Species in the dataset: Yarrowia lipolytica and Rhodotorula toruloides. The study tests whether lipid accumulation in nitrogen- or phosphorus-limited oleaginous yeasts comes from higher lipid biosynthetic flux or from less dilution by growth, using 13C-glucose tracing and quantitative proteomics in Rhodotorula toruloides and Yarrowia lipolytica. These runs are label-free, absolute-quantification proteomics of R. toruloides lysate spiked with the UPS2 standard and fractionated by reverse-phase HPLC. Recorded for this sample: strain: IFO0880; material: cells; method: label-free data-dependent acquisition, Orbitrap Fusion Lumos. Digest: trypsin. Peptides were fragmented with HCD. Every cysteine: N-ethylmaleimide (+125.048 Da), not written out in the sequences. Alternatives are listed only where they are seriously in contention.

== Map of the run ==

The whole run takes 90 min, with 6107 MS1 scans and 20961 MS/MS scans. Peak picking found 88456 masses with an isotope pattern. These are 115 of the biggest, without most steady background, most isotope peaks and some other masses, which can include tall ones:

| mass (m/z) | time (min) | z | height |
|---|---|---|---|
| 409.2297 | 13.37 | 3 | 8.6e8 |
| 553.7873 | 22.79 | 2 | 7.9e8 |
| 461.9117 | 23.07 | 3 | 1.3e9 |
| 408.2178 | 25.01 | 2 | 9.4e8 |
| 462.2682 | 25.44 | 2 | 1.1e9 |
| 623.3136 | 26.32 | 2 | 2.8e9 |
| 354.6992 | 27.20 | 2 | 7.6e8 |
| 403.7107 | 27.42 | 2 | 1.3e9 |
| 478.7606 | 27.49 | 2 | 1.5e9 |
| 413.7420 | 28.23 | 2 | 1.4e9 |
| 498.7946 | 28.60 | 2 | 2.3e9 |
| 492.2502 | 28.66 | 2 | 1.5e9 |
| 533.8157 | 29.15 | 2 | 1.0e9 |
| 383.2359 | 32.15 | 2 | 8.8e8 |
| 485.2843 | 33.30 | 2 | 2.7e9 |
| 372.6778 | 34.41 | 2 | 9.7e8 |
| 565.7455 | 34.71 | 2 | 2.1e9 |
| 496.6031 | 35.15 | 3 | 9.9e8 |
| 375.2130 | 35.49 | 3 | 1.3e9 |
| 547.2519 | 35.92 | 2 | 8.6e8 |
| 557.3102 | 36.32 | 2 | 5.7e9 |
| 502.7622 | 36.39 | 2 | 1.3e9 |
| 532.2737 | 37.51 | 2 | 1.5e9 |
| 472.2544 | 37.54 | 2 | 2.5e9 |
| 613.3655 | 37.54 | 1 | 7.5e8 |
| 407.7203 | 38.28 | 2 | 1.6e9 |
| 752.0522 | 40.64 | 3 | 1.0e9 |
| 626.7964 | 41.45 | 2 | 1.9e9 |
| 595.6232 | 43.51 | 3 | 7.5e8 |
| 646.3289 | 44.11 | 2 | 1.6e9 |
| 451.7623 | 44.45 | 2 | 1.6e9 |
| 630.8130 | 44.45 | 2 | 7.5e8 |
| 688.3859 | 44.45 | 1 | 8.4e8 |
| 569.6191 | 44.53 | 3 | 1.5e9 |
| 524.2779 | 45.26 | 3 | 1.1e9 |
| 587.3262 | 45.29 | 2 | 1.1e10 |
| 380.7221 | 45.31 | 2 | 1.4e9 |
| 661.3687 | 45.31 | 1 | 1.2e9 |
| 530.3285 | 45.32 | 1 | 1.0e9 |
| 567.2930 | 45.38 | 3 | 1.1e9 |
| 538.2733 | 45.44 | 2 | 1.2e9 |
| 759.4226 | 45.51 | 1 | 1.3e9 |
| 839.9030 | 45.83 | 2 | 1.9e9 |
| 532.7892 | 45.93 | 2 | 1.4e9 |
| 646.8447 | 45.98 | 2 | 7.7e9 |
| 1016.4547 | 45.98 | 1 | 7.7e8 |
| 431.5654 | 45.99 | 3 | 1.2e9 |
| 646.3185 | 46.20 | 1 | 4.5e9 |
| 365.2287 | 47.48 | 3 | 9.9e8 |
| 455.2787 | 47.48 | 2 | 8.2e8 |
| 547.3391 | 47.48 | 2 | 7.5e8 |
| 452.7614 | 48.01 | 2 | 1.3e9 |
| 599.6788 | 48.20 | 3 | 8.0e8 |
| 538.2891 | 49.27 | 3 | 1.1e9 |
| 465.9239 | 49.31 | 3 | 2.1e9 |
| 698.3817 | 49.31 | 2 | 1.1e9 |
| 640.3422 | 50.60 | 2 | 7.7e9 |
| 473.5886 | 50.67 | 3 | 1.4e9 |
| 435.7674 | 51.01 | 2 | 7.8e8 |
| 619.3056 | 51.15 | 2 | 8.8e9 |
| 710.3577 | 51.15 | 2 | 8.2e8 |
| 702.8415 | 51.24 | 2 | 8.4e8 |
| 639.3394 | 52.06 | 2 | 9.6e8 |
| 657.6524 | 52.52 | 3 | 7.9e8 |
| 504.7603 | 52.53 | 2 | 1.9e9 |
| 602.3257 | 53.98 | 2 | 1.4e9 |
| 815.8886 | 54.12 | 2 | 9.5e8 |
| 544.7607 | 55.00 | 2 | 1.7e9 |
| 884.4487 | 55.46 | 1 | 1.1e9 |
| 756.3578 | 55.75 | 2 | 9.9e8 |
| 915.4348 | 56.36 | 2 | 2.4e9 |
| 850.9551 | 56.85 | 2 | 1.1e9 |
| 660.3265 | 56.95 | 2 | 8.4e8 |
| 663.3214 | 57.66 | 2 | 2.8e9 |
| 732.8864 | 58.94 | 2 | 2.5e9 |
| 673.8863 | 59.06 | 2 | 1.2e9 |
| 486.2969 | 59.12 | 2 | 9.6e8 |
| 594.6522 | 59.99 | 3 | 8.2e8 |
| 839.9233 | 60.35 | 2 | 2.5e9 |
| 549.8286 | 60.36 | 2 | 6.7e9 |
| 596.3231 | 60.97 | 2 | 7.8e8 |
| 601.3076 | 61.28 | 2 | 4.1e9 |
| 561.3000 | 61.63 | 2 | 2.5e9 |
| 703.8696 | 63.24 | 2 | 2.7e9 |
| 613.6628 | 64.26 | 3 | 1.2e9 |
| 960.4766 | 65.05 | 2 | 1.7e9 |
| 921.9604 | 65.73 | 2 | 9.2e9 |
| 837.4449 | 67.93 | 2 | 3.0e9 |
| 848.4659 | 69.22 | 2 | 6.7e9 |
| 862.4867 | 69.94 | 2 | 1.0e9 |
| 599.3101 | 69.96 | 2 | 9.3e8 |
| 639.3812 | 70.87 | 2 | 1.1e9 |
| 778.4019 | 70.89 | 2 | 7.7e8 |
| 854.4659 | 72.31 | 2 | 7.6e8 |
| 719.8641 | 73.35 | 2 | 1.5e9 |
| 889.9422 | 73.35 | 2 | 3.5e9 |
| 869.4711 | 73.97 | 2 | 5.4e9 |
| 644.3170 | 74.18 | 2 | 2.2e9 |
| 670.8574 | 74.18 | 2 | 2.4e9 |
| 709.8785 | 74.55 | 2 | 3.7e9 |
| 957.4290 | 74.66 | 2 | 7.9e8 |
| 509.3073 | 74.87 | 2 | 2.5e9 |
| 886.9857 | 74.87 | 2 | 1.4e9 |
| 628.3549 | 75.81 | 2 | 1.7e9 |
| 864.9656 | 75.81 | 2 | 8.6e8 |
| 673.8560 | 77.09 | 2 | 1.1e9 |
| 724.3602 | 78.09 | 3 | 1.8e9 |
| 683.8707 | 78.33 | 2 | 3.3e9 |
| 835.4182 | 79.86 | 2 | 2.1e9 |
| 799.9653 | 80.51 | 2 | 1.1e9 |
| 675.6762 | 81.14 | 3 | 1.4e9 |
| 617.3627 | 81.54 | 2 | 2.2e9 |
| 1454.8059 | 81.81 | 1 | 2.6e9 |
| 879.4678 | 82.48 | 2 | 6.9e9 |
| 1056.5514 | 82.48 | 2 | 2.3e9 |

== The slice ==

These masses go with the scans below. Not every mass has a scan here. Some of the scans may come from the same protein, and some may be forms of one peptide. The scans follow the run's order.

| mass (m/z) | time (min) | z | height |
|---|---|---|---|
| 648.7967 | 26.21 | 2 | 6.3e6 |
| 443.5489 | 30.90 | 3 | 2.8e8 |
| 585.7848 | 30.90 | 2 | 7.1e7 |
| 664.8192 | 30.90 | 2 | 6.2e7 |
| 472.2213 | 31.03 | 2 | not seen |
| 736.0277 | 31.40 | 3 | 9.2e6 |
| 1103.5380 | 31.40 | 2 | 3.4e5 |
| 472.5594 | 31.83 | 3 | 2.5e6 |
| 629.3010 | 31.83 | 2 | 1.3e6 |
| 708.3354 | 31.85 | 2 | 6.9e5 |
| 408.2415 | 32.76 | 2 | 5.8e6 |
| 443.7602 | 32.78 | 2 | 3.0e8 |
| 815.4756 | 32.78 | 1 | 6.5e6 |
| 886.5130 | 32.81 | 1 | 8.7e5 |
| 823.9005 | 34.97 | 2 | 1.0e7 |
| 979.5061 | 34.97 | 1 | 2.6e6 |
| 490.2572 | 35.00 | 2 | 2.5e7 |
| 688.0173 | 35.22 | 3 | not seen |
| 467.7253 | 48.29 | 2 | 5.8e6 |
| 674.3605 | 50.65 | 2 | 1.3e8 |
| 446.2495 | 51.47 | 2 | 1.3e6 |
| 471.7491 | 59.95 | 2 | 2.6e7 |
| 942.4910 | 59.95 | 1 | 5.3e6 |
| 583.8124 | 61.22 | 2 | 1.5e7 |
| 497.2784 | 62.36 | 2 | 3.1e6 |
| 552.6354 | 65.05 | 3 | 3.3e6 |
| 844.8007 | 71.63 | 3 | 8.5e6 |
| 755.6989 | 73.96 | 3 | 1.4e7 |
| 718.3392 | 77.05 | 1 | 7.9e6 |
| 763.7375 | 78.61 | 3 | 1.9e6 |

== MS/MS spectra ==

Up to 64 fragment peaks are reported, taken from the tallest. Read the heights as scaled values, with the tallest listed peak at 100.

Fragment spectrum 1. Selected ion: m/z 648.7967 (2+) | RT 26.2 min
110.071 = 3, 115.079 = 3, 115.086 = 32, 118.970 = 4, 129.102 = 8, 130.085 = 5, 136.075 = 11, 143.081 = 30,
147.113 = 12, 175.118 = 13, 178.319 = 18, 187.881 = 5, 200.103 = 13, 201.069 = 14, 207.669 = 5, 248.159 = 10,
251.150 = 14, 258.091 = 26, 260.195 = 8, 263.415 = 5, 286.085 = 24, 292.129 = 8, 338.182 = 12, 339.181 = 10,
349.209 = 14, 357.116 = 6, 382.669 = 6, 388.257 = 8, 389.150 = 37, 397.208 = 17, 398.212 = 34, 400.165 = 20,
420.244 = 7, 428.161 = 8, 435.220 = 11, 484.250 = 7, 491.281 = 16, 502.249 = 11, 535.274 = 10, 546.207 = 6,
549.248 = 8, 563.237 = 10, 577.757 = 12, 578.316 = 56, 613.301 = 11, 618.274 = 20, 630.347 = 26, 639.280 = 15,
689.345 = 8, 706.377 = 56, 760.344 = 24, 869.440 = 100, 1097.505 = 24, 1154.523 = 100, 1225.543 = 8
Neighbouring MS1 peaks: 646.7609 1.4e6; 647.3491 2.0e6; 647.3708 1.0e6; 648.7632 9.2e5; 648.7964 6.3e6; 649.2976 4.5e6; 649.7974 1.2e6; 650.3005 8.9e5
Hits:
  AAGCYQSAATTK (99%)
Source protein: BY PROTMAP: gi|472581057|gb|EMS18812.1| ubiquitin-protein ligase Sel1/Ubx2 [Rhodosporidium toruloides NP11] gi|647403173|emb|CDR49331.1| RHTO0S25e01464g1_1 [Rhodosporidium toruloides] (FGENESH: predicted gene_9.370, A0A0K3CJR6)
Peaks accounted for: 147.113 = y1, 248.159 = y2, 349.209 = y3, 420.244 = y4, 491.281 = y5, 578.316 = y6, 706.377 = y7, 869.440 = y8, 435.220 = y8^2, 1097.505 = y9, 549.248 = y9^2, 1154.523 = y10, 577.757 = y10^2, 1225.543 = y11, 143.081 = b2, 200.103 = b3, 428.161 = b4, 129.102 = y1-H2O, 130.085 = y1-NH3, 689.345 = y7-NH3, 115.086 = a2, 400.165 = a4, 258.091 = GC-CO internal, 286.085 = GC internal, 292.129 = YQ internal, 136.075 = immonium Y

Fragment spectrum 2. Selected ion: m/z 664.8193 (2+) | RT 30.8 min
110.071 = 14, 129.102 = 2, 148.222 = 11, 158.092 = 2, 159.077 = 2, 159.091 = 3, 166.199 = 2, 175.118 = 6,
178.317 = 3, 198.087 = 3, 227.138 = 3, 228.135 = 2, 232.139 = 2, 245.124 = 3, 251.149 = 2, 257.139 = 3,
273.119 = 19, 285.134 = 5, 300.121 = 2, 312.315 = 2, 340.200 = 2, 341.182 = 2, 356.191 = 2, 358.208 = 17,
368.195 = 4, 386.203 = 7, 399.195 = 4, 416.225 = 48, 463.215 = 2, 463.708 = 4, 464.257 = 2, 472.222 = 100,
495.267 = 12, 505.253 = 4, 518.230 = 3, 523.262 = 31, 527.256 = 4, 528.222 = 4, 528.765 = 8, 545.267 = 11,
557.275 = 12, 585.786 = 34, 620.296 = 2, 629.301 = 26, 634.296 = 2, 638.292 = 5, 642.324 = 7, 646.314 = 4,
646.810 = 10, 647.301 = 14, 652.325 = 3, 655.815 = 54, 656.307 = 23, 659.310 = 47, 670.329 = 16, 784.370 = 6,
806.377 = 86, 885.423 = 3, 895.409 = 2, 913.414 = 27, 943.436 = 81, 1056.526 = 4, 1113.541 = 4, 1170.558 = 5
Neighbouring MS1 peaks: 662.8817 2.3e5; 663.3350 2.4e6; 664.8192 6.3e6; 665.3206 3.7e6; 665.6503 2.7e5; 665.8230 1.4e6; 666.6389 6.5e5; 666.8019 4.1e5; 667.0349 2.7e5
Hits:
  ASGGIHFNEPSGR (99%)
Source protein: NADH dehydrogenase [ubiquinone] 1 beta subcomplex subunit 11, mitochondrial (RHTO0S_04e09780g, A0A061AWL8)
Peaks accounted for: 175.118 = y1, 232.139 = y2, 416.225 = y4, 545.267 = y5, 659.310 = y6, 806.377 = y7, 943.436 = y8, 472.222 = y8^2, 1056.526 = y9, 528.765 = y9^2, 1113.541 = y10, 557.275 = y10^2, 1170.558 = y11, 585.786 = y11^2, 629.301 = y12^2, 159.077 = b2, 273.119 = b4, 386.203 = b5, 523.262 = b6, 670.329 = b7, 784.370 = b8, 913.414 = b9, 158.092 = y1-NH3, 399.195 = y4-NH3, 527.256 = y5-H2O, 463.215 = y8-H2O^2, 463.708 = y8-NH3^2, 620.296 = y12-H2O^2, 198.087 = b3-H2O, 368.195 = b5-H2O, 505.253 = b6-H2O, 652.325 = b7-H2O, 895.409 = b9-H2O, 245.124 = a4, 358.208 = a5, 495.267 = a6, 885.423 = a9, 655.815 = prec-H2O^2, 656.307 = prec-NH3^2, 228.135 = GGI internal, 251.149 = IH internal, 257.139 = HF-CO internal, 285.134 = HF internal, 528.222 = HFNE internal, 110.071 = immonium H

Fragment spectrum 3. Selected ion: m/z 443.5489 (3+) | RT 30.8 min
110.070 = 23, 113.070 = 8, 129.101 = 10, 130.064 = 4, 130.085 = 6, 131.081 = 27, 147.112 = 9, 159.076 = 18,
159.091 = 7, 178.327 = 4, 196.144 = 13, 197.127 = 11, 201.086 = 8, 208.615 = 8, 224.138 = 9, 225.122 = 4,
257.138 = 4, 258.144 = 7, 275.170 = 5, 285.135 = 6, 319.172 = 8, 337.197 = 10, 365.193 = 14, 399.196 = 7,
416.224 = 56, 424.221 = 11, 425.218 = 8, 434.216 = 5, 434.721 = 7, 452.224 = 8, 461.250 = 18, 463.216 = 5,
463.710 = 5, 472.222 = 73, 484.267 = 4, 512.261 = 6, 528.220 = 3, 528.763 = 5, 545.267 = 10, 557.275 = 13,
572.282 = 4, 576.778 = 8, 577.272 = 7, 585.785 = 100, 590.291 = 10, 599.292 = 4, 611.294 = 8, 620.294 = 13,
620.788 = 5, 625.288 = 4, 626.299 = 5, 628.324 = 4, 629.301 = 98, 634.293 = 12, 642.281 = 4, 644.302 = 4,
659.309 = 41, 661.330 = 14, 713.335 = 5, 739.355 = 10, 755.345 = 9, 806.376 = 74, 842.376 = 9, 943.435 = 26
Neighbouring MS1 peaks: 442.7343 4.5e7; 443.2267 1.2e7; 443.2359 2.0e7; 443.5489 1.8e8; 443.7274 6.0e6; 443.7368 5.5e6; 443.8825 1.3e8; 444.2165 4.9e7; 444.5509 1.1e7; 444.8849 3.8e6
The same neutral mass as scan 2, at another charge and at about the same time. Shared peaks include scan 2's y6, y7, y8, y8^2, y9^2, y10^2, y11^2 and y12^2.
Hits:
  ASGGIHFNEPSGR (99%)
Source protein: NADH dehydrogenase [ubiquinone] 1 beta subcomplex subunit 11, mitochondrial (RHTO0S_04e09780g, A0A061AWL8)
Peaks accounted for: 319.172 = y3, 416.224 = y4, 208.615 = y4^2, 545.267 = y5, 659.309 = y6, 806.376 = y7, 943.435 = y8, 472.222 = y8^2, 528.763 = y9^2, 557.275 = y10^2, 585.785 = y11^2, 629.301 = y12^2, 159.076 = b2, 399.196 = y4-NH3, 642.281 = y6-NH3, 463.216 = y8-H2O^2, 463.710 = y8-NH3^2, 576.778 = y11-H2O^2, 577.272 = y11-NH3^2, 620.294 = y12-H2O^2, 620.788 = y12-NH3^2, 131.081 = a2, 257.138 = HF-CO internal, 285.135 = HF internal, 365.193 = GGIH internal, 512.261 = IHFN internal, 528.220 = HFNE internal, 110.070 = immonium H

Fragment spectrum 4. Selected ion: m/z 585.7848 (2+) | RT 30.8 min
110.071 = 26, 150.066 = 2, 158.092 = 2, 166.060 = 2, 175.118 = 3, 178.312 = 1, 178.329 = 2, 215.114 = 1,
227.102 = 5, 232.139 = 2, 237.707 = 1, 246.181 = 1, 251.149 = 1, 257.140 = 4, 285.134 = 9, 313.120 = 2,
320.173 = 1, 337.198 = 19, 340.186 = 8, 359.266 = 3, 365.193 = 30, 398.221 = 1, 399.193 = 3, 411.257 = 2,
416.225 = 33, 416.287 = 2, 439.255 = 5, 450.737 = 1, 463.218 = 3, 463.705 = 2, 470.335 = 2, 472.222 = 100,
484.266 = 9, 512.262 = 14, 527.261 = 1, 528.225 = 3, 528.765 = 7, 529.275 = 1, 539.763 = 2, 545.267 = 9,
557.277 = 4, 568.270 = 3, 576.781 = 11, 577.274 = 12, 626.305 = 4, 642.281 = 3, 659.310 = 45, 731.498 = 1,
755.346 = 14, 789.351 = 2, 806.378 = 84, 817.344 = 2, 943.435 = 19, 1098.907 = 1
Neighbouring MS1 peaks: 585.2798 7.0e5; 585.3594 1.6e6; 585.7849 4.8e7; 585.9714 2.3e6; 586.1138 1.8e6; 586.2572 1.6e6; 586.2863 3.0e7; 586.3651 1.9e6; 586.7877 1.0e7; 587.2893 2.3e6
Compared with scan 2, this peptide measures about 158.07 Da lighter. The two peak together, so the shorter may have broken off the longer in the ion source. Recurring here: scan 2's y4, y5, y6, y7, y8, y8^2, y9^2 and y10^2. Shifted by that mass: scan 2's b6 to 365.193 (b4 here), b7 to 512.262 (b5 here), b8 to 626.305 (b6 here), b9 to 755.346 (b7 here).
Hits:
  GGIHFNEPSGR (99%)
Source protein: NADH dehydrogenase [ubiquinone] 1 beta subcomplex subunit 11, mitochondrial (RHTO0S_04e09780g, A0A061AWL8)
Peaks accounted for: 175.118 = y1, 232.139 = y2, 416.225 = y4, 545.267 = y5, 659.310 = y6, 806.378 = y7, 943.435 = y8, 472.222 = y8^2, 528.765 = y9^2, 557.277 = y10^2, 365.193 = b4, 512.262 = b5, 626.305 = b6, 755.346 = b7, 158.092 = y1-NH3, 215.114 = y2-NH3, 527.261 = y5-H2O, 642.281 = y6-NH3, 789.351 = y7-NH3, 463.218 = y8-H2O^2, 463.705 = y8-NH3^2, 337.198 = a4, 484.266 = a5, 576.781 = prec-H2O^2, 577.274 = prec-NH3^2, 227.102 = EP internal, 251.149 = IH internal, 257.140 = HF-CO internal, 285.134 = HF internal, 398.221 = IHF internal, 110.071 = immonium H

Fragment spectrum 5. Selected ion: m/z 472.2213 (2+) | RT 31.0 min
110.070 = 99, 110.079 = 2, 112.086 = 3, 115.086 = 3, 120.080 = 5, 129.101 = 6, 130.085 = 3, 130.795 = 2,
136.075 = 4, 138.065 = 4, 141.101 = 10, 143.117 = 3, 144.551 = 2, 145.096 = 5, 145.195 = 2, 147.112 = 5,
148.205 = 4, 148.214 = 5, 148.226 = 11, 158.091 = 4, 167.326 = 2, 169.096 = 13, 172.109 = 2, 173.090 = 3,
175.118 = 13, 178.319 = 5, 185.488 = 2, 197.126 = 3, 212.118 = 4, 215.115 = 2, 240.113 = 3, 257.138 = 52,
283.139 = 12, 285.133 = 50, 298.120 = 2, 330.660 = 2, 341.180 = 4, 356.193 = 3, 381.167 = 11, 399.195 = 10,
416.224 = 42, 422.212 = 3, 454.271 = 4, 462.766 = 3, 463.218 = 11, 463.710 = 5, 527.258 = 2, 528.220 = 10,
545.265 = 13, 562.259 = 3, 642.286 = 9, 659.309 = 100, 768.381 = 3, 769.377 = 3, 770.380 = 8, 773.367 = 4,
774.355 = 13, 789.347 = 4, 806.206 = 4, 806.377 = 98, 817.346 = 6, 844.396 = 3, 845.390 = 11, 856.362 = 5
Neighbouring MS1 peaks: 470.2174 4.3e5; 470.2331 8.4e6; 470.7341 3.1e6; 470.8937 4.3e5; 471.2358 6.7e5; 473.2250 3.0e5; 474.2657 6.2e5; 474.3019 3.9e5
Against scan 4, this peptide measures about 227.13 Da lighter. The peaks in common include that scan's y1, y4, y5, y6 and y7. Moved by the same mass: that scan's b5 to 285.133 (b2 here), b7 to 528.220 (b4 here).
Hits:
  HFNEPSGR (99%)
Source protein: NADH dehydrogenase [ubiquinone] 1 beta subcomplex subunit 11, mitochondrial (RHTO0S_04e09780g, A0A061AWL8)
Peaks accounted for: 175.118 = y1, 416.224 = y4, 545.265 = y5, 659.309 = y6, 806.377 = y7, 285.133 = b2, 528.220 = b4, 158.091 = y1-NH3, 215.115 = y2-NH3, 399.195 = y4-NH3, 527.258 = y5-H2O, 642.286 = y6-NH3, 789.347 = y7-NH3, 381.167 = b3-H2O, 257.138 = a2, 463.218 = prec-H2O^2, 463.710 = prec-NH3^2, 110.070 = immonium H, 112.086 = immonium R-NH3, 120.080 = immonium F

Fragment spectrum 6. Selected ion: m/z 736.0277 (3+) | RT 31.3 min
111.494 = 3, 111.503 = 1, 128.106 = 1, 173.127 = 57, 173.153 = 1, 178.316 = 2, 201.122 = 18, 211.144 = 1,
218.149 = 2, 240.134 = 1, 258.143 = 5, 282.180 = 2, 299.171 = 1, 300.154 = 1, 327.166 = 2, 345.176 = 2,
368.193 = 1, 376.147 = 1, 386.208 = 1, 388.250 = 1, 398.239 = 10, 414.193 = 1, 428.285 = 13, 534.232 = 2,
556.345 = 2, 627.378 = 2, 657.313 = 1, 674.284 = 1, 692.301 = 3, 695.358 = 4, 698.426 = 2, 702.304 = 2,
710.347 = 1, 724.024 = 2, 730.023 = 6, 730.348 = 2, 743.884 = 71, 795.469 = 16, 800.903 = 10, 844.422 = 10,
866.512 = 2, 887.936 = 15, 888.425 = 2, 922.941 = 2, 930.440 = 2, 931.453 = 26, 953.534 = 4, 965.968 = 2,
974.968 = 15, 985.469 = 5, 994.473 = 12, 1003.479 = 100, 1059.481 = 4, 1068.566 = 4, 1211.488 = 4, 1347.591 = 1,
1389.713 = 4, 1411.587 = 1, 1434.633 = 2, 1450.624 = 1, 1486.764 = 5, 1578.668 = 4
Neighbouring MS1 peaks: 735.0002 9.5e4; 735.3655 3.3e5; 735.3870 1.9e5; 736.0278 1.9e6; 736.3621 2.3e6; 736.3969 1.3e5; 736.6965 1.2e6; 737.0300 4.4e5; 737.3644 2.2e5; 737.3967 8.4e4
Hits:
  SLGSSSSNPPSHDSAPAAQPLAK (99%)
Source protein: Zinc finger Mcm10/DnaG-type domain-containing protein (AAT19DRAFT_10532, A0A2S9ZZ15)
Peaks accounted for: 218.149 = y2, 428.285 = y4, 556.345 = y5, 627.378 = y6, 795.469 = y8, 398.239 = y8^2, 866.512 = y9, 953.534 = y10, 1068.566 = y11, 1389.713 = y14, 695.358 = y14^2, 1486.764 = y15, 743.884 = y15^2, 800.903 = y16^2, 844.422 = y17^2, 887.936 = y18^2, 931.453 = y19^2, 974.968 = y20^2, 1003.479 = y21^2, 201.122 = b2, 258.143 = b3, 345.176 = b4, 922.941 = y19-NH3^2, 965.968 = y20-H2O^2, 994.473 = y21-H2O^2, 240.134 = b3-H2O, 327.166 = b4-H2O, 414.193 = b5-H2O, 702.304 = b8-H2O, 173.127 = a2, 730.023 = prec-H2O^3, 730.348 = prec-NH3^3, 211.144 = PL internal, 282.180 = PLA internal, 368.193 = PAAQ internal, 376.147 = SSSN internal, 534.232 = PPSHD internal

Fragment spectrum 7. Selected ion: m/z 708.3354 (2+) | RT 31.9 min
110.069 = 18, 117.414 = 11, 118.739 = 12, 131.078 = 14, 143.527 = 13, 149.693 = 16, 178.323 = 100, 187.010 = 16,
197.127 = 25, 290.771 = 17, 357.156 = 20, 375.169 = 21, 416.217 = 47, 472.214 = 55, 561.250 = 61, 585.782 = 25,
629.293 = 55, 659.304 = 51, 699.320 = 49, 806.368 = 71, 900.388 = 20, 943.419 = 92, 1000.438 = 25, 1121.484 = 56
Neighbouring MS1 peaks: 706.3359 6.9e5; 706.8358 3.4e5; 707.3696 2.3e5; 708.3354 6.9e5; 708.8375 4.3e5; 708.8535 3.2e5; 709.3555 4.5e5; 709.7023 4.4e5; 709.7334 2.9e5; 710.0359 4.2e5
Compared with scan 3, this peptide measures about 87.03 Da heavier. Shared peaks include that scan's y4, y6, y7, y8, y8^2, y11^2 and y12^2.
Hits:
  SASGGIHFNEPSGR (90%)
Source protein: NADH dehydrogenase [ubiquinone] 1 beta subcomplex subunit 11, mitochondrial (RHTO0S_04e09780g, A0A061AWL8)
Peaks accounted for: 416.217 = y4, 659.304 = y6, 806.368 = y7, 943.419 = y8, 472.214 = y8^2, 585.782 = y11^2, 629.293 = y12^2, 1000.438 = b10, 131.078 = a2, 699.320 = prec-H2O^2, 110.069 = immonium H

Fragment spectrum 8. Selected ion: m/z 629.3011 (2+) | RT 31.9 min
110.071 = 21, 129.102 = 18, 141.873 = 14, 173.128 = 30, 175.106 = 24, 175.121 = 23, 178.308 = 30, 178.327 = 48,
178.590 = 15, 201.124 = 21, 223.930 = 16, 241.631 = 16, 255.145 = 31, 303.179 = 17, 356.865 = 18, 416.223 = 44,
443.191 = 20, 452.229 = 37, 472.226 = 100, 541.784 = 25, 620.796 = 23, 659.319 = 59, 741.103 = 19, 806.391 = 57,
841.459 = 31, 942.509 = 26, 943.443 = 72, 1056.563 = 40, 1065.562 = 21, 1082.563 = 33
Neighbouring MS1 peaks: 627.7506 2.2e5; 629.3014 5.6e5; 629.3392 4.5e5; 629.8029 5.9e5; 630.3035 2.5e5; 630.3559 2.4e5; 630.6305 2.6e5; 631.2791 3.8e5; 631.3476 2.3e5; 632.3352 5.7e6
Against scan 2, the neutral mass is about 71.04 Da lighter. Recurring here: that scan's y1, y4, y6, y7, y8 and y8^2. Shifted by that mass: scan 2's b6 to 452.229 (b5 here).
Hits:
  SGGIHFNEPSGR (90%)
Source protein: NADH dehydrogenase [ubiquinone] 1 beta subcomplex subunit 11, mitochondrial (RHTO0S_04e09780g, A0A061AWL8)
Peaks accounted for: 175.121 = y1, 416.223 = y4, 659.319 = y6, 806.391 = y7, 943.443 = y8, 472.226 = y8^2, 452.229 = b5, 620.796 = prec-NH3^2, 110.071 = immonium H

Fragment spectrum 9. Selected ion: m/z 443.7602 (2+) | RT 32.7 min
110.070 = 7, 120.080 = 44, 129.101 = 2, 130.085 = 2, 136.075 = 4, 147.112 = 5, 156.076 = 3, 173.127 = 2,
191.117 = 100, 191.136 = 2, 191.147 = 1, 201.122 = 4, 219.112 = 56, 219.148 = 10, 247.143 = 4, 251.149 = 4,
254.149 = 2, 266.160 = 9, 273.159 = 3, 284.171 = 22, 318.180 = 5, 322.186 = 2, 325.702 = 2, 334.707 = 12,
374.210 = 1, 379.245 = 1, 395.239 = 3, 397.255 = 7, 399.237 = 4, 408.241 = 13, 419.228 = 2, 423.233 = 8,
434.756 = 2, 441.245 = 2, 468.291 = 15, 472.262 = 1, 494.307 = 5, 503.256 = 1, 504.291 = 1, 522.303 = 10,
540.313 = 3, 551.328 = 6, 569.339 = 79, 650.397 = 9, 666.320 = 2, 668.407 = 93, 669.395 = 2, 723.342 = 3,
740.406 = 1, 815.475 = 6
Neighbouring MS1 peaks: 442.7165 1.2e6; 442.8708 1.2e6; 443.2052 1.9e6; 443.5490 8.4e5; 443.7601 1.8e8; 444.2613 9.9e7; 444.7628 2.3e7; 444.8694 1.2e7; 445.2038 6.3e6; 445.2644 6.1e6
Hits:
  AFVTALHK (99%)
Source protein: Tyrosine aminotransferase (AAT19DRAFT_16065, A0A2T0A5M2)
Peaks accounted for: 147.112 = y1, 284.171 = y2, 397.255 = y3, 468.291 = y4, 569.339 = y5, 668.407 = y6, 334.707 = y6^2, 815.475 = y7, 408.241 = y7^2, 219.112 = b2, 318.180 = b3, 419.228 = b4, 740.406 = b7, 129.101 = y1-H2O, 130.085 = y1-NH3, 266.160 = y2-H2O, 379.245 = y3-H2O, 551.328 = y5-H2O, 650.397 = y6-H2O, 325.702 = y6-H2O^2, 399.237 = y7-H2O^2, 191.117 = a2, 434.756 = prec-H2O^2, 173.127 = VT-CO internal, 201.122 = VT internal, 219.148 = FV-CO internal, 247.143 = FV internal, 251.149 = LH internal, 322.186 = ALH internal, 423.233 = TALH internal, 110.070 = immonium H, 120.080 = immonium F

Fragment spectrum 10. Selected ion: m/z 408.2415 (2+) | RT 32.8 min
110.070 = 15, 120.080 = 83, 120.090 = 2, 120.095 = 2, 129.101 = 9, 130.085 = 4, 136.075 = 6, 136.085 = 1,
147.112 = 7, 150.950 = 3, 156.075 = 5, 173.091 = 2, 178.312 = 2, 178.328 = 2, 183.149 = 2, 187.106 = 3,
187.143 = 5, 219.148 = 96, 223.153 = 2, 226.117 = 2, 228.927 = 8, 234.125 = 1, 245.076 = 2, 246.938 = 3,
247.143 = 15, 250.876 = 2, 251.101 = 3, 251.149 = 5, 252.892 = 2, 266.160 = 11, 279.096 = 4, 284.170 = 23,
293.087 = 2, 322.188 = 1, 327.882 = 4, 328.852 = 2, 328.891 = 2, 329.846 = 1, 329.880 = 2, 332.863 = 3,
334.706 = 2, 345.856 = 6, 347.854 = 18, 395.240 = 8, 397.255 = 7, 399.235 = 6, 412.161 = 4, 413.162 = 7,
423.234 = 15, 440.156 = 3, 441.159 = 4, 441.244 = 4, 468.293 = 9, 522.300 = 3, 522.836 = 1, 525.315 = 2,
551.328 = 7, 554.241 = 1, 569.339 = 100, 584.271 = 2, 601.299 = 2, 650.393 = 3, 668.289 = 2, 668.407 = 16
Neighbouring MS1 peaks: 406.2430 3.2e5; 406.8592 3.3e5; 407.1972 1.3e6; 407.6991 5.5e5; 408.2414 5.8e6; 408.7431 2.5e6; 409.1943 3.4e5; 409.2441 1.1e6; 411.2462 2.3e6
Against scan 9, this peptide measures about 71.04 Da lighter. The two peak together, so the shorter may have broken off the longer in the ion source. Shared peaks include that scan's y1, y2, y3, y4, y5, y6 and y6^2. Moved by the same mass: that scan's b3 to 247.143 (b2 here).
Hits:
  FVTALHK (99%)
Source protein: Tyrosine aminotransferase (AAT19DRAFT_16065, A0A2T0A5M2)
Peaks accounted for: 147.112 = y1, 284.170 = y2, 397.255 = y3, 468.293 = y4, 569.339 = y5, 668.407 = y6, 334.706 = y6^2, 247.143 = b2, 129.101 = y1-H2O, 130.085 = y1-NH3, 266.160 = y2-H2O, 551.328 = y5-H2O, 650.393 = y6-H2O, 219.148 = a2, 399.235 = prec-H2O^2, 173.091 = TA internal, 223.153 = LH-CO internal, 251.149 = LH internal, 322.188 = ALH internal, 423.234 = TALH internal, 110.070 = immonium H, 120.080 = immonium F

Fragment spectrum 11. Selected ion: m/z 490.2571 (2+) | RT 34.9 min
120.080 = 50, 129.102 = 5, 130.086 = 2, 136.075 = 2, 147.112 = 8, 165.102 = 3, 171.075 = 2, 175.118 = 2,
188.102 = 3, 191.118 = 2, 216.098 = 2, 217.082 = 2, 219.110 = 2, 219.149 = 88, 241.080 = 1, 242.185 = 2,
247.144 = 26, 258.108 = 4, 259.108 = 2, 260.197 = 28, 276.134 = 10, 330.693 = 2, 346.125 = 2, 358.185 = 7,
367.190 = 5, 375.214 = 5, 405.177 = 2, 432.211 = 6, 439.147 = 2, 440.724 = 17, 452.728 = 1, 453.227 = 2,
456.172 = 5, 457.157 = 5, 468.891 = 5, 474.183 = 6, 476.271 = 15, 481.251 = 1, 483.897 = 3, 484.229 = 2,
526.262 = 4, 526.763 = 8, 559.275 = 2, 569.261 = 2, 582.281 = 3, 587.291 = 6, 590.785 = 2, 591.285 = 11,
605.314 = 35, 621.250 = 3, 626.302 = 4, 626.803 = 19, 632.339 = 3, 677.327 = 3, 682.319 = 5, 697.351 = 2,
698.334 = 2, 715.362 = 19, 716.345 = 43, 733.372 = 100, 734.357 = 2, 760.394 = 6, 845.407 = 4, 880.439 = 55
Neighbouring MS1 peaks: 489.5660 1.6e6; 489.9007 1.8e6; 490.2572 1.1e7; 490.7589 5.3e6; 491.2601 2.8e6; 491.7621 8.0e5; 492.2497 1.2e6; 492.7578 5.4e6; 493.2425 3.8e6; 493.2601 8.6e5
Hits:
  VFQETDLK (99%)
Source protein: RHTO0S03e12618g1_1 (RHTO0S_03e12618g, A0A061AM96)
Peaks accounted for: 147.112 = y1, 260.197 = y2, 476.271 = y4, 605.314 = y5, 733.372 = y6, 367.190 = y6^2, 880.439 = y7, 440.724 = y7^2, 247.144 = b2, 129.102 = y1-H2O, 130.086 = y1-NH3, 242.185 = y2-H2O, 715.362 = y6-H2O, 716.345 = y6-NH3, 358.185 = y6-H2O^2, 432.211 = y7-NH3^2, 219.149 = a2, 481.251 = prec-H2O^2, 217.082 = TD internal, 258.108 = QE internal, 276.134 = FQ internal, 346.125 = ETD internal, 405.177 = FQE internal, 474.183 = QETD internal, 120.080 = immonium F

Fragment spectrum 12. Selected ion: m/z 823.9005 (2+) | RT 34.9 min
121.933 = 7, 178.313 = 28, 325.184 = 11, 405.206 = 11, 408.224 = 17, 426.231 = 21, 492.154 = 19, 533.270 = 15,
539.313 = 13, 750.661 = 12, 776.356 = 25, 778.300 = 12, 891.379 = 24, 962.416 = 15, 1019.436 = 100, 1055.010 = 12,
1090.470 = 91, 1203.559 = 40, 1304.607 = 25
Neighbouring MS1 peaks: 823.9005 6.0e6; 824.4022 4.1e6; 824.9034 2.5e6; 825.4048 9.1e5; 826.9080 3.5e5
Hits:
  LAGTTLAGADGADGAGGSGK (90%)
Source protein: Mediator of RNA polymerase II transcription subunit 19 (FGENESH: predicted gene_14.62, A0A0K3CTU4)
Peaks accounted for: 405.206 = y5, 533.270 = y7, 776.356 = y10, 891.379 = y11, 962.416 = y12, 1019.436 = y13, 1090.470 = y14, 1203.559 = y15, 1304.607 = y16, 325.184 = b4-H2O, 426.231 = b5-H2O, 539.313 = b6-H2O

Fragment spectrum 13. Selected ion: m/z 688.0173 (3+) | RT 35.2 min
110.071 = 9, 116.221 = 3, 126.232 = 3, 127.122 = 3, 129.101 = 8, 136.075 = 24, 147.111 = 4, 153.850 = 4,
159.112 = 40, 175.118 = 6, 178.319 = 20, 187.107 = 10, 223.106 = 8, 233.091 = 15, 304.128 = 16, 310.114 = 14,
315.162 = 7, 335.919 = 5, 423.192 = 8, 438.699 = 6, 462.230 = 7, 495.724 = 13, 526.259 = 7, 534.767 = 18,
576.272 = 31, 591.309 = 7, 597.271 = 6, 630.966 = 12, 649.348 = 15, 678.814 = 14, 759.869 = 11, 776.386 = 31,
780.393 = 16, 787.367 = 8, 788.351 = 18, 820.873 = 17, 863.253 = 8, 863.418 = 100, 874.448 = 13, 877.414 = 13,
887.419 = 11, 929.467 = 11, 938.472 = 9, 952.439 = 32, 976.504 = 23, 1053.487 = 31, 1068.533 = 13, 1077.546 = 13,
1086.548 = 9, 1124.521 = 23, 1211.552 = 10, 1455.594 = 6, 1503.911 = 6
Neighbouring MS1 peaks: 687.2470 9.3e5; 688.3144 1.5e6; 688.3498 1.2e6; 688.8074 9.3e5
Hits:
  SVQTKPESQTLSSINTGER (99%)
Source protein: Proteophosphoglycan ppg4 (AAT19DRAFT_9921, A0A2T0A1C1)
Peaks accounted for: 175.118 = y1, 462.230 = y4, 576.272 = y5, 776.386 = y7, 863.418 = y8, 976.504 = y9, 1077.546 = y10, 759.869 = y14^2, 874.448 = y16^2, 938.472 = y17^2, 187.107 = b2, 315.162 = b3, 1086.548 = b10, 223.106 = y4-NH3^2, 929.467 = y17-H2O^2, 1068.533 = b10-H2O, 534.767 = b10-H2O^2, 591.309 = b11-H2O^2, 159.112 = a2

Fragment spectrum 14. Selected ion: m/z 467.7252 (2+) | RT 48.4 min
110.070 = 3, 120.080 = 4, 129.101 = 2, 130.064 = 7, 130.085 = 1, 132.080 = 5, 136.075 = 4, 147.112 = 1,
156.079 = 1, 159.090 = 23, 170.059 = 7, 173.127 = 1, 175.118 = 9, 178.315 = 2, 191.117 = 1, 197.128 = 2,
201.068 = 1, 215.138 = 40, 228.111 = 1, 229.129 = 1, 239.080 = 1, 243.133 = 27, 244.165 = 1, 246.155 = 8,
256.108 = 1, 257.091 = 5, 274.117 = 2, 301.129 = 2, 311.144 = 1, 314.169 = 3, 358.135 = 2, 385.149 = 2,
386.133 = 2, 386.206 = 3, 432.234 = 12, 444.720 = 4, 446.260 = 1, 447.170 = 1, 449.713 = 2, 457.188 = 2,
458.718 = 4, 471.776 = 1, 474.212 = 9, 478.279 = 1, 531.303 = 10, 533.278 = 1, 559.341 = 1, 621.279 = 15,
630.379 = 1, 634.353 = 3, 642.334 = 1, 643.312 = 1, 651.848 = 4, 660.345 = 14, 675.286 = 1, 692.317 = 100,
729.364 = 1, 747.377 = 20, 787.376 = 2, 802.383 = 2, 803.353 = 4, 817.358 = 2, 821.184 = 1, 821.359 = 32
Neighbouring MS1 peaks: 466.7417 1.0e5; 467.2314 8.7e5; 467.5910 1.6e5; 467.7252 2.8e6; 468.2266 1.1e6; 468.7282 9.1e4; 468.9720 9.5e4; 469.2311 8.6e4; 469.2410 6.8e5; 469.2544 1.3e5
Hits:
  LEAFCAR (99%)
Source protein: Tyrosine aminotransferase (AAT19DRAFT_16065, A0A2T0A5M2)
Peaks accounted for: 175.118 = y1, 246.155 = y2, 474.212 = y3, 621.279 = y4, 311.144 = y4^2, 692.317 = y5, 821.359 = y6, 243.133 = b2, 314.169 = b3, 229.129 = y2-NH3, 457.188 = y3-NH3, 675.286 = y5-NH3, 803.353 = y6-H2O, 215.138 = a2, 458.718 = prec-H2O^2, 447.170 = AFC internal, 120.080 = immonium F
Likely also present: WSEVWAR/2 at m/z 467.23, with 274.117 = b2, 432.234 = y3, 531.303 = y4, 660.345 = y5, 747.377 = y6

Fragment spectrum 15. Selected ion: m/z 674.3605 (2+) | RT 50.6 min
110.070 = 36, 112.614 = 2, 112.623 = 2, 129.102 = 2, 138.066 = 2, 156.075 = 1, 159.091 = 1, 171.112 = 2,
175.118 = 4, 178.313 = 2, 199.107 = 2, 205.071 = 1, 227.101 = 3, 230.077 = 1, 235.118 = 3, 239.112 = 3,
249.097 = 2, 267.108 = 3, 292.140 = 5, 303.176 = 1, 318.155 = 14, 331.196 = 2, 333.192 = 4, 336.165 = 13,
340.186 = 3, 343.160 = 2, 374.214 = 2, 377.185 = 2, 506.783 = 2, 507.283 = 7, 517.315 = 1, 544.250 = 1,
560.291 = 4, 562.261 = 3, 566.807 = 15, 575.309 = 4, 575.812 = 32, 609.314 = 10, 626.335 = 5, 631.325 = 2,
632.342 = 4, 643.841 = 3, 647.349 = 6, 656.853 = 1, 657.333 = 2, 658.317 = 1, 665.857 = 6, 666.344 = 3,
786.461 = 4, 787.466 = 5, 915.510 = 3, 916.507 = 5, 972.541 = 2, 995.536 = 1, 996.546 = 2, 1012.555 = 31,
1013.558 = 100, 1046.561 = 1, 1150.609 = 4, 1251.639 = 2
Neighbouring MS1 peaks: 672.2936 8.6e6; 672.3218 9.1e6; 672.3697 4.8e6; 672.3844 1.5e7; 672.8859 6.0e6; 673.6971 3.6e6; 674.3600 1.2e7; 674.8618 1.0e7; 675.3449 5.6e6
Hits: no reliable match

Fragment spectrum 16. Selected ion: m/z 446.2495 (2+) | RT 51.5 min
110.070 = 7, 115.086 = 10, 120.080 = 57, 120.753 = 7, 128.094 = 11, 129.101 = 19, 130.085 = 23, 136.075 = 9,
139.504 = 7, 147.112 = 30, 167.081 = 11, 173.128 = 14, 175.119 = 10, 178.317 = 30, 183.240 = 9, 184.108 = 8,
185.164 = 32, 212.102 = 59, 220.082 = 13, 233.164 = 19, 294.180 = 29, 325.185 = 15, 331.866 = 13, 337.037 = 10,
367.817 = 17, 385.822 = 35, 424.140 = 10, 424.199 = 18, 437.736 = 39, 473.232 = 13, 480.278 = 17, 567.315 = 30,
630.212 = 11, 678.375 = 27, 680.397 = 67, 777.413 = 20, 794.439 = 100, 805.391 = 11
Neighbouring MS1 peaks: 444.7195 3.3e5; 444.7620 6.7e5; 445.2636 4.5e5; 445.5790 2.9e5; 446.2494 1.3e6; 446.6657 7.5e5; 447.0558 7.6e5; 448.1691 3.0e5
Hits:
  PNLSSVFK (99%)
Source protein: Zinc finger Mcm10/DnaG-type domain-containing protein (AAT19DRAFT_10532, A0A2S9ZZ15)
Peaks accounted for: 147.112 = y1, 294.180 = y2, 480.278 = y4, 567.315 = y5, 680.397 = y6, 794.439 = y7, 212.102 = b2, 325.185 = b3, 129.101 = y1-H2O, 130.085 = y1-NH3, 777.413 = y7-NH3, 184.108 = a2, 437.736 = prec-NH3^2, 120.080 = immonium F

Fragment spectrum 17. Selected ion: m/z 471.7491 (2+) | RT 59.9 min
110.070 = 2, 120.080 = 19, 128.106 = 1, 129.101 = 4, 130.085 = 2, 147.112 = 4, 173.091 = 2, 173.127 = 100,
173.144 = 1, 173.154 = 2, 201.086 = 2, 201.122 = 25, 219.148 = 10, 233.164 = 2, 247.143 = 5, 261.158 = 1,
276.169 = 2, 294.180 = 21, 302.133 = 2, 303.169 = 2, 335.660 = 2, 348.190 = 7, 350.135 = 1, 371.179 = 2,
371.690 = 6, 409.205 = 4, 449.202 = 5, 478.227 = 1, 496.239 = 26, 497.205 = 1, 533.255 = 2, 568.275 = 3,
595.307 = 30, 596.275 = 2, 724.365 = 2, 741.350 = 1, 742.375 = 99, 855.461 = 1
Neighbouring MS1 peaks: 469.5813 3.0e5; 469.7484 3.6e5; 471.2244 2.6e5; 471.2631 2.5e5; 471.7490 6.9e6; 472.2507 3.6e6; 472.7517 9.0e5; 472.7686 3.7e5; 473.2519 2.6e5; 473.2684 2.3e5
Hits:
  SLFVSDFK (99%)
Source protein: RHTO0S10e06392g1_1 (RHTO0S_10e06392g, A0A061B727)
Peaks accounted for: 147.112 = y1, 294.180 = y2, 409.205 = y3, 496.239 = y4, 595.307 = y5, 742.375 = y6, 371.690 = y6^2, 855.461 = y7, 201.122 = b2, 348.190 = b3, 129.101 = y1-H2O, 130.085 = y1-NH3, 276.169 = y2-H2O, 478.227 = y4-H2O, 724.365 = y6-H2O, 173.127 = a2, 219.148 = FV-CO internal, 233.164 = LF-CO internal, 247.143 = FV internal, 261.158 = LF internal, 302.133 = VSD internal, 350.135 = SDF internal, 449.202 = FVSD internal, 120.080 = immonium F

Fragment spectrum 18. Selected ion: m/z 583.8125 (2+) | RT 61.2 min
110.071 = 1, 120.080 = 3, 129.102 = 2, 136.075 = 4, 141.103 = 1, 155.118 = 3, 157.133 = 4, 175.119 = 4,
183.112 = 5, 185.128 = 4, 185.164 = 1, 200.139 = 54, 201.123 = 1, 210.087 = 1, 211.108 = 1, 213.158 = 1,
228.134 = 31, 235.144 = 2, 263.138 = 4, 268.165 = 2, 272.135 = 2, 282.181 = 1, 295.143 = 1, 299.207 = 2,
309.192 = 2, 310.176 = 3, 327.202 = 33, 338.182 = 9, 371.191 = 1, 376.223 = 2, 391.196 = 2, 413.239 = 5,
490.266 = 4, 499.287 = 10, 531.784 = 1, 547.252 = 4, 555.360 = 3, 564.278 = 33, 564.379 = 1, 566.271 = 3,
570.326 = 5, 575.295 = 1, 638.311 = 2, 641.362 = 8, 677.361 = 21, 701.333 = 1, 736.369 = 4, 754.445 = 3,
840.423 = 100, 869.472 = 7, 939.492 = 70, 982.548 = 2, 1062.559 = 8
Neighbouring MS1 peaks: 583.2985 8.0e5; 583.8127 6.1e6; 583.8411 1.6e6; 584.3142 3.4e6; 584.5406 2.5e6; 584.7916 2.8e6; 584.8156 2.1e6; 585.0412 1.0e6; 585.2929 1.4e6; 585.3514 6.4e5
Hits:
  NLVYLPEYR (99%)
Source protein: Proteophosphoglycan ppg4 (AAT19DRAFT_9921, A0A2T0A1C1)
Peaks accounted for: 175.119 = y1, 338.182 = y2, 564.278 = y4, 677.361 = y5, 840.423 = y6, 939.492 = y7, 228.134 = b2, 327.202 = b3, 490.266 = b4, 547.252 = y4-NH3, 211.108 = b2-NH3, 309.192 = b3-H2O, 310.176 = b3-NH3, 200.139 = a2, 299.207 = a3, 575.295 = prec-NH3^2, 185.164 = LV-CO internal, 213.158 = LV internal, 235.144 = VY-CO internal, 263.138 = VY internal, 376.223 = LVY internal, 136.075 = immonium Y
Likely also present: ALIDIAAPPTGK/2 at m/z 583.84, with 185.128 = b2, 413.239 = b4, 499.287 = y5, 570.326 = y6, 641.362 = y7, 754.445 = y8, 869.472 = y9

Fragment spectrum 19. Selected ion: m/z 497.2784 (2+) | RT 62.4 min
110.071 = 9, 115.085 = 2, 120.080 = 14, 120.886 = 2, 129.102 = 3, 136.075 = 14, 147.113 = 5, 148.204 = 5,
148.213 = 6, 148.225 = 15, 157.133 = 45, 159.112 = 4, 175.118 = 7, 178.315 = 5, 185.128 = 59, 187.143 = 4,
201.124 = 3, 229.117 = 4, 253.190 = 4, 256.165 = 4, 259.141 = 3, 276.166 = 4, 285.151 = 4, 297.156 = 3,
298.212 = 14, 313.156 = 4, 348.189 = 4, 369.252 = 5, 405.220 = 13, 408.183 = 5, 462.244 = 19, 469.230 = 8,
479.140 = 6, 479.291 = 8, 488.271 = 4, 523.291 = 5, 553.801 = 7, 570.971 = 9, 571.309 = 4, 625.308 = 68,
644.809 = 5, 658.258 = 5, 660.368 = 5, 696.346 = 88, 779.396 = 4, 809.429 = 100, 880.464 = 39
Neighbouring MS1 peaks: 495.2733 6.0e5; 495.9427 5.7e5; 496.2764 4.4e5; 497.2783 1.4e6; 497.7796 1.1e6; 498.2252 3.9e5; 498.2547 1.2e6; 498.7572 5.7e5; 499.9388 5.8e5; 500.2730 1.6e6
Hits:
  LALAYWTR (99%)
Source protein: BY PROTMAP: gi|472581057|gb|EMS18812.1| ubiquitin-protein ligase Sel1/Ubx2 [Rhodosporidium toruloides NP11] gi|647403173|emb|CDR49331.1| RHTO0S25e01464g1_1 [Rhodosporidium toruloides] (FGENESH: predicted gene_9.370, A0A0K3CJR6)
Peaks accounted for: 175.118 = y1, 276.166 = y2, 462.244 = y3, 625.308 = y4, 313.156 = y4^2, 696.346 = y5, 809.429 = y6, 405.220 = y6^2, 880.464 = y7, 185.128 = b2, 298.212 = b3, 369.252 = b4, 259.141 = y2-NH3, 157.133 = a2, 488.271 = prec-H2O^2, 256.165 = ALA internal, 348.189 = LAY internal, 136.075 = immonium Y

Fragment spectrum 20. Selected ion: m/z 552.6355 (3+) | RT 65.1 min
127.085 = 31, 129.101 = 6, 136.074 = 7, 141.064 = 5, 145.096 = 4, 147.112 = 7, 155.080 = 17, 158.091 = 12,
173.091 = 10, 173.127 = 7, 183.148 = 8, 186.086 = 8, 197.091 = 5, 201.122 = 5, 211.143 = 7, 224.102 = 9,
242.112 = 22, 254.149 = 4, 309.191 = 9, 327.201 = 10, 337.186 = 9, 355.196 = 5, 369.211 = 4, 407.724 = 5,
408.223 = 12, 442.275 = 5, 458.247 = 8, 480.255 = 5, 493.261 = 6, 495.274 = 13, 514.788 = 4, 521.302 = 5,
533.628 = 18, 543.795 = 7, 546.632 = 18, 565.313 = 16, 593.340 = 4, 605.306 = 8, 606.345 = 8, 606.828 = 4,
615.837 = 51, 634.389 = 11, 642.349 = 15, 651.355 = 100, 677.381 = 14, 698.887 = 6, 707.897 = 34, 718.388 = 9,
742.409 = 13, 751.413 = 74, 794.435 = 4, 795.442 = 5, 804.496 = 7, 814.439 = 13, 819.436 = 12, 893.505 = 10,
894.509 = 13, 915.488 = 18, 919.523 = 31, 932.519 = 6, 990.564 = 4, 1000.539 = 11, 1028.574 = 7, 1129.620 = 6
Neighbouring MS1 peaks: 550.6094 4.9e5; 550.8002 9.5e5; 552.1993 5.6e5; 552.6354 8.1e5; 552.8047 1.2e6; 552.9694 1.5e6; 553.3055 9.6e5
Hits:
  GPSLATTLTHALSTSAK (99%)
Source protein: Proteophosphoglycan ppg4 (AAT19DRAFT_9921, A0A2T0A1C1)
Peaks accounted for: 147.112 = y1, 493.261 = y5, 606.345 = y6, 677.381 = y7, 814.439 = y8, 407.724 = y8^2, 915.488 = y9, 458.247 = y9^2, 1028.574 = y10, 514.788 = y10^2, 1129.620 = y11, 565.313 = y11^2, 615.837 = y12^2, 651.355 = y13^2, 707.897 = y14^2, 751.413 = y15^2, 533.628 = y16^3, 155.080 = b2, 242.112 = b3, 355.196 = b4, 129.101 = y1-H2O, 201.122 = y2-NH3, 606.828 = y12-H2O^2, 642.349 = y13-H2O^2, 698.887 = y14-H2O^2, 742.409 = y15-H2O^2, 224.102 = b3-H2O, 337.186 = b4-H2O, 408.223 = b5-H2O, 127.085 = a2, 327.201 = a4, 546.632 = prec-H2O^3, 145.096 = AT-CO internal, 173.091 = AT internal, 369.211 = PSLA internal

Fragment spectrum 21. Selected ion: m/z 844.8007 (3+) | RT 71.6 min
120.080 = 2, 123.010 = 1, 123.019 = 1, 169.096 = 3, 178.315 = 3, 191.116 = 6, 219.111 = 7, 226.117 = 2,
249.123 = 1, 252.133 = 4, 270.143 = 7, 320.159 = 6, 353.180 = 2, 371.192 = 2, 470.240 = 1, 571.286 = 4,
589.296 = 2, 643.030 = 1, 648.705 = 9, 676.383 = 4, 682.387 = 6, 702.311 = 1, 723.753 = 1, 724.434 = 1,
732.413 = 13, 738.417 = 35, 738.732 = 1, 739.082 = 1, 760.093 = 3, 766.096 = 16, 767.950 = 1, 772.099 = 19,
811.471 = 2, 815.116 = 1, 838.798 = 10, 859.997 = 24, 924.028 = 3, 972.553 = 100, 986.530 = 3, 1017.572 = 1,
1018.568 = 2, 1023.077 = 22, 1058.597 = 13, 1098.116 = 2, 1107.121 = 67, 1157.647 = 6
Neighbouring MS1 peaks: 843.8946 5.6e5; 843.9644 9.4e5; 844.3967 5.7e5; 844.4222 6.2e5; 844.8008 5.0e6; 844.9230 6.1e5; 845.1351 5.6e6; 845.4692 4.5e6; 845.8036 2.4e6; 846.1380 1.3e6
Hits:
  AFTPATPQPSSPRPQSLLLLGPTR (90%)
Source protein: Uroporphyrin-III C-methyltransferase (FGENESH: predicted gene_14.267, A0A0K3CUD8)
Peaks accounted for: 724.434 = y13^2, 767.950 = y14^2, 811.471 = y15^2, 859.997 = y16^2, 924.028 = y17^2, 972.553 = y18^2, 1023.077 = y19^2, 1058.597 = y20^2, 1107.121 = y21^2, 738.417 = y21^3, 1157.647 = y22^2, 772.099 = y22^3, 219.111 = b2, 320.159 = b3, 589.296 = b6, 1098.116 = y21-H2O^2, 470.240 = b5-H2O, 571.286 = b6-H2O, 986.530 = b19-H2O^2, 191.116 = a2, 838.798 = prec-H2O^3, 169.096 = PA internal, 226.117 = PQ internal, 249.123 = FT internal, 252.133 = TPA-H2O internal, 270.143 = TPA internal, 371.192 = TPAT internal, 120.080 = immonium F

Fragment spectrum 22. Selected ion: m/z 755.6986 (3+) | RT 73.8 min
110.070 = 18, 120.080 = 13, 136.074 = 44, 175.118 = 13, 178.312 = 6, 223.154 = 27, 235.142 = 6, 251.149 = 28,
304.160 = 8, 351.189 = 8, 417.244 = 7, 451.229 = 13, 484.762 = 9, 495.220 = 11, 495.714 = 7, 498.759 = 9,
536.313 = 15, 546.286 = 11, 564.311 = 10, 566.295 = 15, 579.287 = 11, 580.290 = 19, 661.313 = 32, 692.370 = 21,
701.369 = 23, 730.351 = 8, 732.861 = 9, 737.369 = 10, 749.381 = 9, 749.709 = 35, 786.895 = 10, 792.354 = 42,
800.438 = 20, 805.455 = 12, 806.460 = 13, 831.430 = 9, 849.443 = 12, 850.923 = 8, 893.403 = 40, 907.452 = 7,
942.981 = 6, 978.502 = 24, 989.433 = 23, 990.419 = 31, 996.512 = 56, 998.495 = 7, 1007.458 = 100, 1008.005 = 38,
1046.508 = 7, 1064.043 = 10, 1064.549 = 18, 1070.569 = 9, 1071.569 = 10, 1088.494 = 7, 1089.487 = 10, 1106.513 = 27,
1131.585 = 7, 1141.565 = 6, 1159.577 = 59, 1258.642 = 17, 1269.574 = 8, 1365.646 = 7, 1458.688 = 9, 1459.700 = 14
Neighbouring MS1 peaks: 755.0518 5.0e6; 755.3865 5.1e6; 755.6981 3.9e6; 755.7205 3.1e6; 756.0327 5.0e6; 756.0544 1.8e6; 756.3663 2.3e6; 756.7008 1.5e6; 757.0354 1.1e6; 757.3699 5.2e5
Hits:
  ILAHTPESFYVNTMDELER (99%)
Source protein: Tyrosine aminotransferase (AAT19DRAFT_16065, A0A2T0A5M2)
Peaks accounted for: 175.118 = y1, 304.160 = y2, 417.244 = y3, 546.286 = y4, 661.313 = y5, 792.354 = y6, 893.403 = y7, 1106.513 = y9, 1269.574 = y10, 536.313 = b5, 849.443 = b8, 996.512 = b9, 498.759 = b9^2, 1159.577 = b10, 580.290 = b10^2, 1258.642 = b11, 737.369 = b13^2, 989.433 = y8-H2O, 990.419 = y8-NH3, 495.220 = y8-H2O^2, 495.714 = y8-NH3^2, 1088.494 = y9-H2O, 1089.487 = y9-NH3, 831.430 = b8-H2O, 978.502 = b9-H2O, 1141.565 = b10-H2O, 1131.585 = a10, 110.070 = immonium H, 120.080 = immonium F, 136.074 = immonium Y

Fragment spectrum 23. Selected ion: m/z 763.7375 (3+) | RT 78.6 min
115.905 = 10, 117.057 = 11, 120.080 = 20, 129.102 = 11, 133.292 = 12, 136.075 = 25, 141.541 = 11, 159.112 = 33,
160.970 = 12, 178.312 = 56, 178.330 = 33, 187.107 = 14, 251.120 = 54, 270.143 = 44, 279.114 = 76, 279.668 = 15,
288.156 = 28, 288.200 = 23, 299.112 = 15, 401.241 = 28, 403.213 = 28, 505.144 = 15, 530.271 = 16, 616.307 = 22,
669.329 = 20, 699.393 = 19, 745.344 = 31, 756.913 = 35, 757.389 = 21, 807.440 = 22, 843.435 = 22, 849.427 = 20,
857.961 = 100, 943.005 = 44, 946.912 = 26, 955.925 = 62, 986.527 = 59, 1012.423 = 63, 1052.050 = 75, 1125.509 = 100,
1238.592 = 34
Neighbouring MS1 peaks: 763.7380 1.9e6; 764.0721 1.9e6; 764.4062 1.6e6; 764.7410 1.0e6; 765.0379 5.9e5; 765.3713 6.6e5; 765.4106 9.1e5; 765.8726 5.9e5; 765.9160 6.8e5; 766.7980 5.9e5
Hits: not identified

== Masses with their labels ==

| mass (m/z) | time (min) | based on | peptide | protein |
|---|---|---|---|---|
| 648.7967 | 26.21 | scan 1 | AAGCYQSAATTK | BY PROTMAP: gi|472581057|gb|EMS18812.1| ubiquitin-protein ligase Sel1/Ubx2 [Rhodosporidium toruloides NP11] gi|647403173|emb|CDR49331.1| RHTO0S25e01464g1_1 [Rhodosporidium toruloides] (A0A0K3CJR6) |
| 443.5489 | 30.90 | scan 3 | ASGGIHFNEPSGR | NADH dehydrogenase [ubiquinone] 1 beta subcomplex subunit 11, mitochondrial (A0A061AWL8) |
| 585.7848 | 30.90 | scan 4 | GGIHFNEPSGR | NADH dehydrogenase [ubiquinone] 1 beta subcomplex subunit 11, mitochondrial (A0A061AWL8) |
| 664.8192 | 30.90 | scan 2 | ASGGIHFNEPSGR | NADH dehydrogenase [ubiquinone] 1 beta subcomplex subunit 11, mitochondrial (A0A061AWL8) |
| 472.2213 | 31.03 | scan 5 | HFNEPSGR | NADH dehydrogenase [ubiquinone] 1 beta subcomplex subunit 11, mitochondrial (A0A061AWL8) |
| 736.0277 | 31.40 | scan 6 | SLGSSSSNPPSHDSAPAAQPLAK | Zinc finger Mcm10/DnaG-type domain-containing protein (A0A2S9ZZ15) |
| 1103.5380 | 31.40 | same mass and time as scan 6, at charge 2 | SLGSSSSNPPSHDSAPAAQPLAK | Zinc finger Mcm10/DnaG-type domain-containing protein (A0A2S9ZZ15) |
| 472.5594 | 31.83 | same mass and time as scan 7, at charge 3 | SASGGIHFNEPSGR | NADH dehydrogenase [ubiquinone] 1 beta subcomplex subunit 11, mitochondrial (A0A061AWL8) |
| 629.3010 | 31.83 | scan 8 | SGGIHFNEPSGR | NADH dehydrogenase [ubiquinone] 1 beta subcomplex subunit 11, mitochondrial (A0A061AWL8) |
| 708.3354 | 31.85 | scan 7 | SASGGIHFNEPSGR | NADH dehydrogenase [ubiquinone] 1 beta subcomplex subunit 11, mitochondrial (A0A061AWL8) |
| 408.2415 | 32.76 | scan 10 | FVTALHK | Tyrosine aminotransferase (A0A2T0A5M2) |
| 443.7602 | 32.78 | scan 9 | AFVTALHK | Tyrosine aminotransferase (A0A2T0A5M2) |
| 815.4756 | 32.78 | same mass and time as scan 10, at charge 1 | FVTALHK | Tyrosine aminotransferase (A0A2T0A5M2) |
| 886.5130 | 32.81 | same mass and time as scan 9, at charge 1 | AFVTALHK | Tyrosine aminotransferase (A0A2T0A5M2) |
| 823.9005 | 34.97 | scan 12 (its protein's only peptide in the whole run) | LAGTTLAGADGADGAGGSGK | Mediator of RNA polymerase II transcription subunit 19 (A0A0K3CTU4) (rests on one peptide) |
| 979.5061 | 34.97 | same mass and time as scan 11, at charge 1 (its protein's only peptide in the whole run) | VFQETDLK | RHTO0S03e12618g1_1 (A0A061AM96) (rests on one peptide) |
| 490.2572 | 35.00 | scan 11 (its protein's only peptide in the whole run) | VFQETDLK | RHTO0S03e12618g1_1 (A0A061AM96) (rests on one peptide) |
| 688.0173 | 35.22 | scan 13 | SVQTKPESQTLSSINTGER | Proteophosphoglycan ppg4 (A0A2T0A1C1) |
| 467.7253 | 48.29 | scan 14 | LEAFCAR | Tyrosine aminotransferase (A0A2T0A5M2) |
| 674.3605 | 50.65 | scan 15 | unknown | - |
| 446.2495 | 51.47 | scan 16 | PNLSSVFK | Zinc finger Mcm10/DnaG-type domain-containing protein (A0A2S9ZZ15) |
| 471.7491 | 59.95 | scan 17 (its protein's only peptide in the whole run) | SLFVSDFK | RHTO0S10e06392g1_1 (A0A061B727) (rests on one peptide) |
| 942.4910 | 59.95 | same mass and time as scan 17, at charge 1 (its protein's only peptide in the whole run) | SLFVSDFK | RHTO0S10e06392g1_1 (A0A061B727) (rests on one peptide) |
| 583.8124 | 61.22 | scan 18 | NLVYLPEYR | Proteophosphoglycan ppg4 (A0A2T0A1C1) |
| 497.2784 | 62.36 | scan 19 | LALAYWTR | BY PROTMAP: gi|472581057|gb|EMS18812.1| ubiquitin-protein ligase Sel1/Ubx2 [Rhodosporidium toruloides NP11] gi|647403173|emb|CDR49331.1| RHTO0S25e01464g1_1 [Rhodosporidium toruloides] (A0A0K3CJR6) |
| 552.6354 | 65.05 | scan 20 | GPSLATTLTHALSTSAK | Proteophosphoglycan ppg4 (A0A2T0A1C1) |
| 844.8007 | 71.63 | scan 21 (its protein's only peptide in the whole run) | AFTPATPQPSSPRPQSLLLLGPTR | Uroporphyrin-III C-methyltransferase (A0A0K3CUD8) (rests on one peptide) |
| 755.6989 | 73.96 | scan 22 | ILAHTPESFYVNTMDELER | Tyrosine aminotransferase (A0A2T0A5M2) |
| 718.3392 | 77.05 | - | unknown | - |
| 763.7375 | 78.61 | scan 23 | unknown | - |

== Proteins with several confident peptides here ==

- Scans 1 and 19: 2 peptides of BY PROTMAP: gi|472581057|gb|EMS18812.1| ubiquitin-protein ligase Sel1/Ubx2 [Rhodosporidium toruloides NP11] gi|647403173|emb|CDR49331.1| RHTO0S25e01464g1_1 [Rhodosporidium toruloides] (FGENESH: predicted gene_9.370, A0A0K3CJR6). These scans cover residues 757-764 and 797-808 of its 1080 residues.
- Scans 2, 3, 4, 5, 7 and 8: 5 peptides of NADH dehydrogenase [ubiquinone] 1 beta subcomplex subunit 11, mitochondrial (RHTO0S_04e09780g, A0A061AWL8). These scans cover residues 29-42 of its 111 residues.
- Scans 6 and 16: 2 peptides of Zinc finger Mcm10/DnaG-type domain-containing protein (AAT19DRAFT_10532, A0A2S9ZZ15). These scans cover residues 597-619 and 745-752 of its 852 residues.
- Scans 9, 10, 14 and 22: 4 peptides of Tyrosine aminotransferase (AAT19DRAFT_16065, A0A2T0A5M2). These scans cover residues 337-355, 395-402 and 438-444 of its 450 residues.
- Scans 13, 18 and 20: 3 peptides of Proteophosphoglycan ppg4 (AAT19DRAFT_9921, A0A2T0A1C1). These scans cover residues 98-106, 616-634 and 836-852 of its 2142 residues.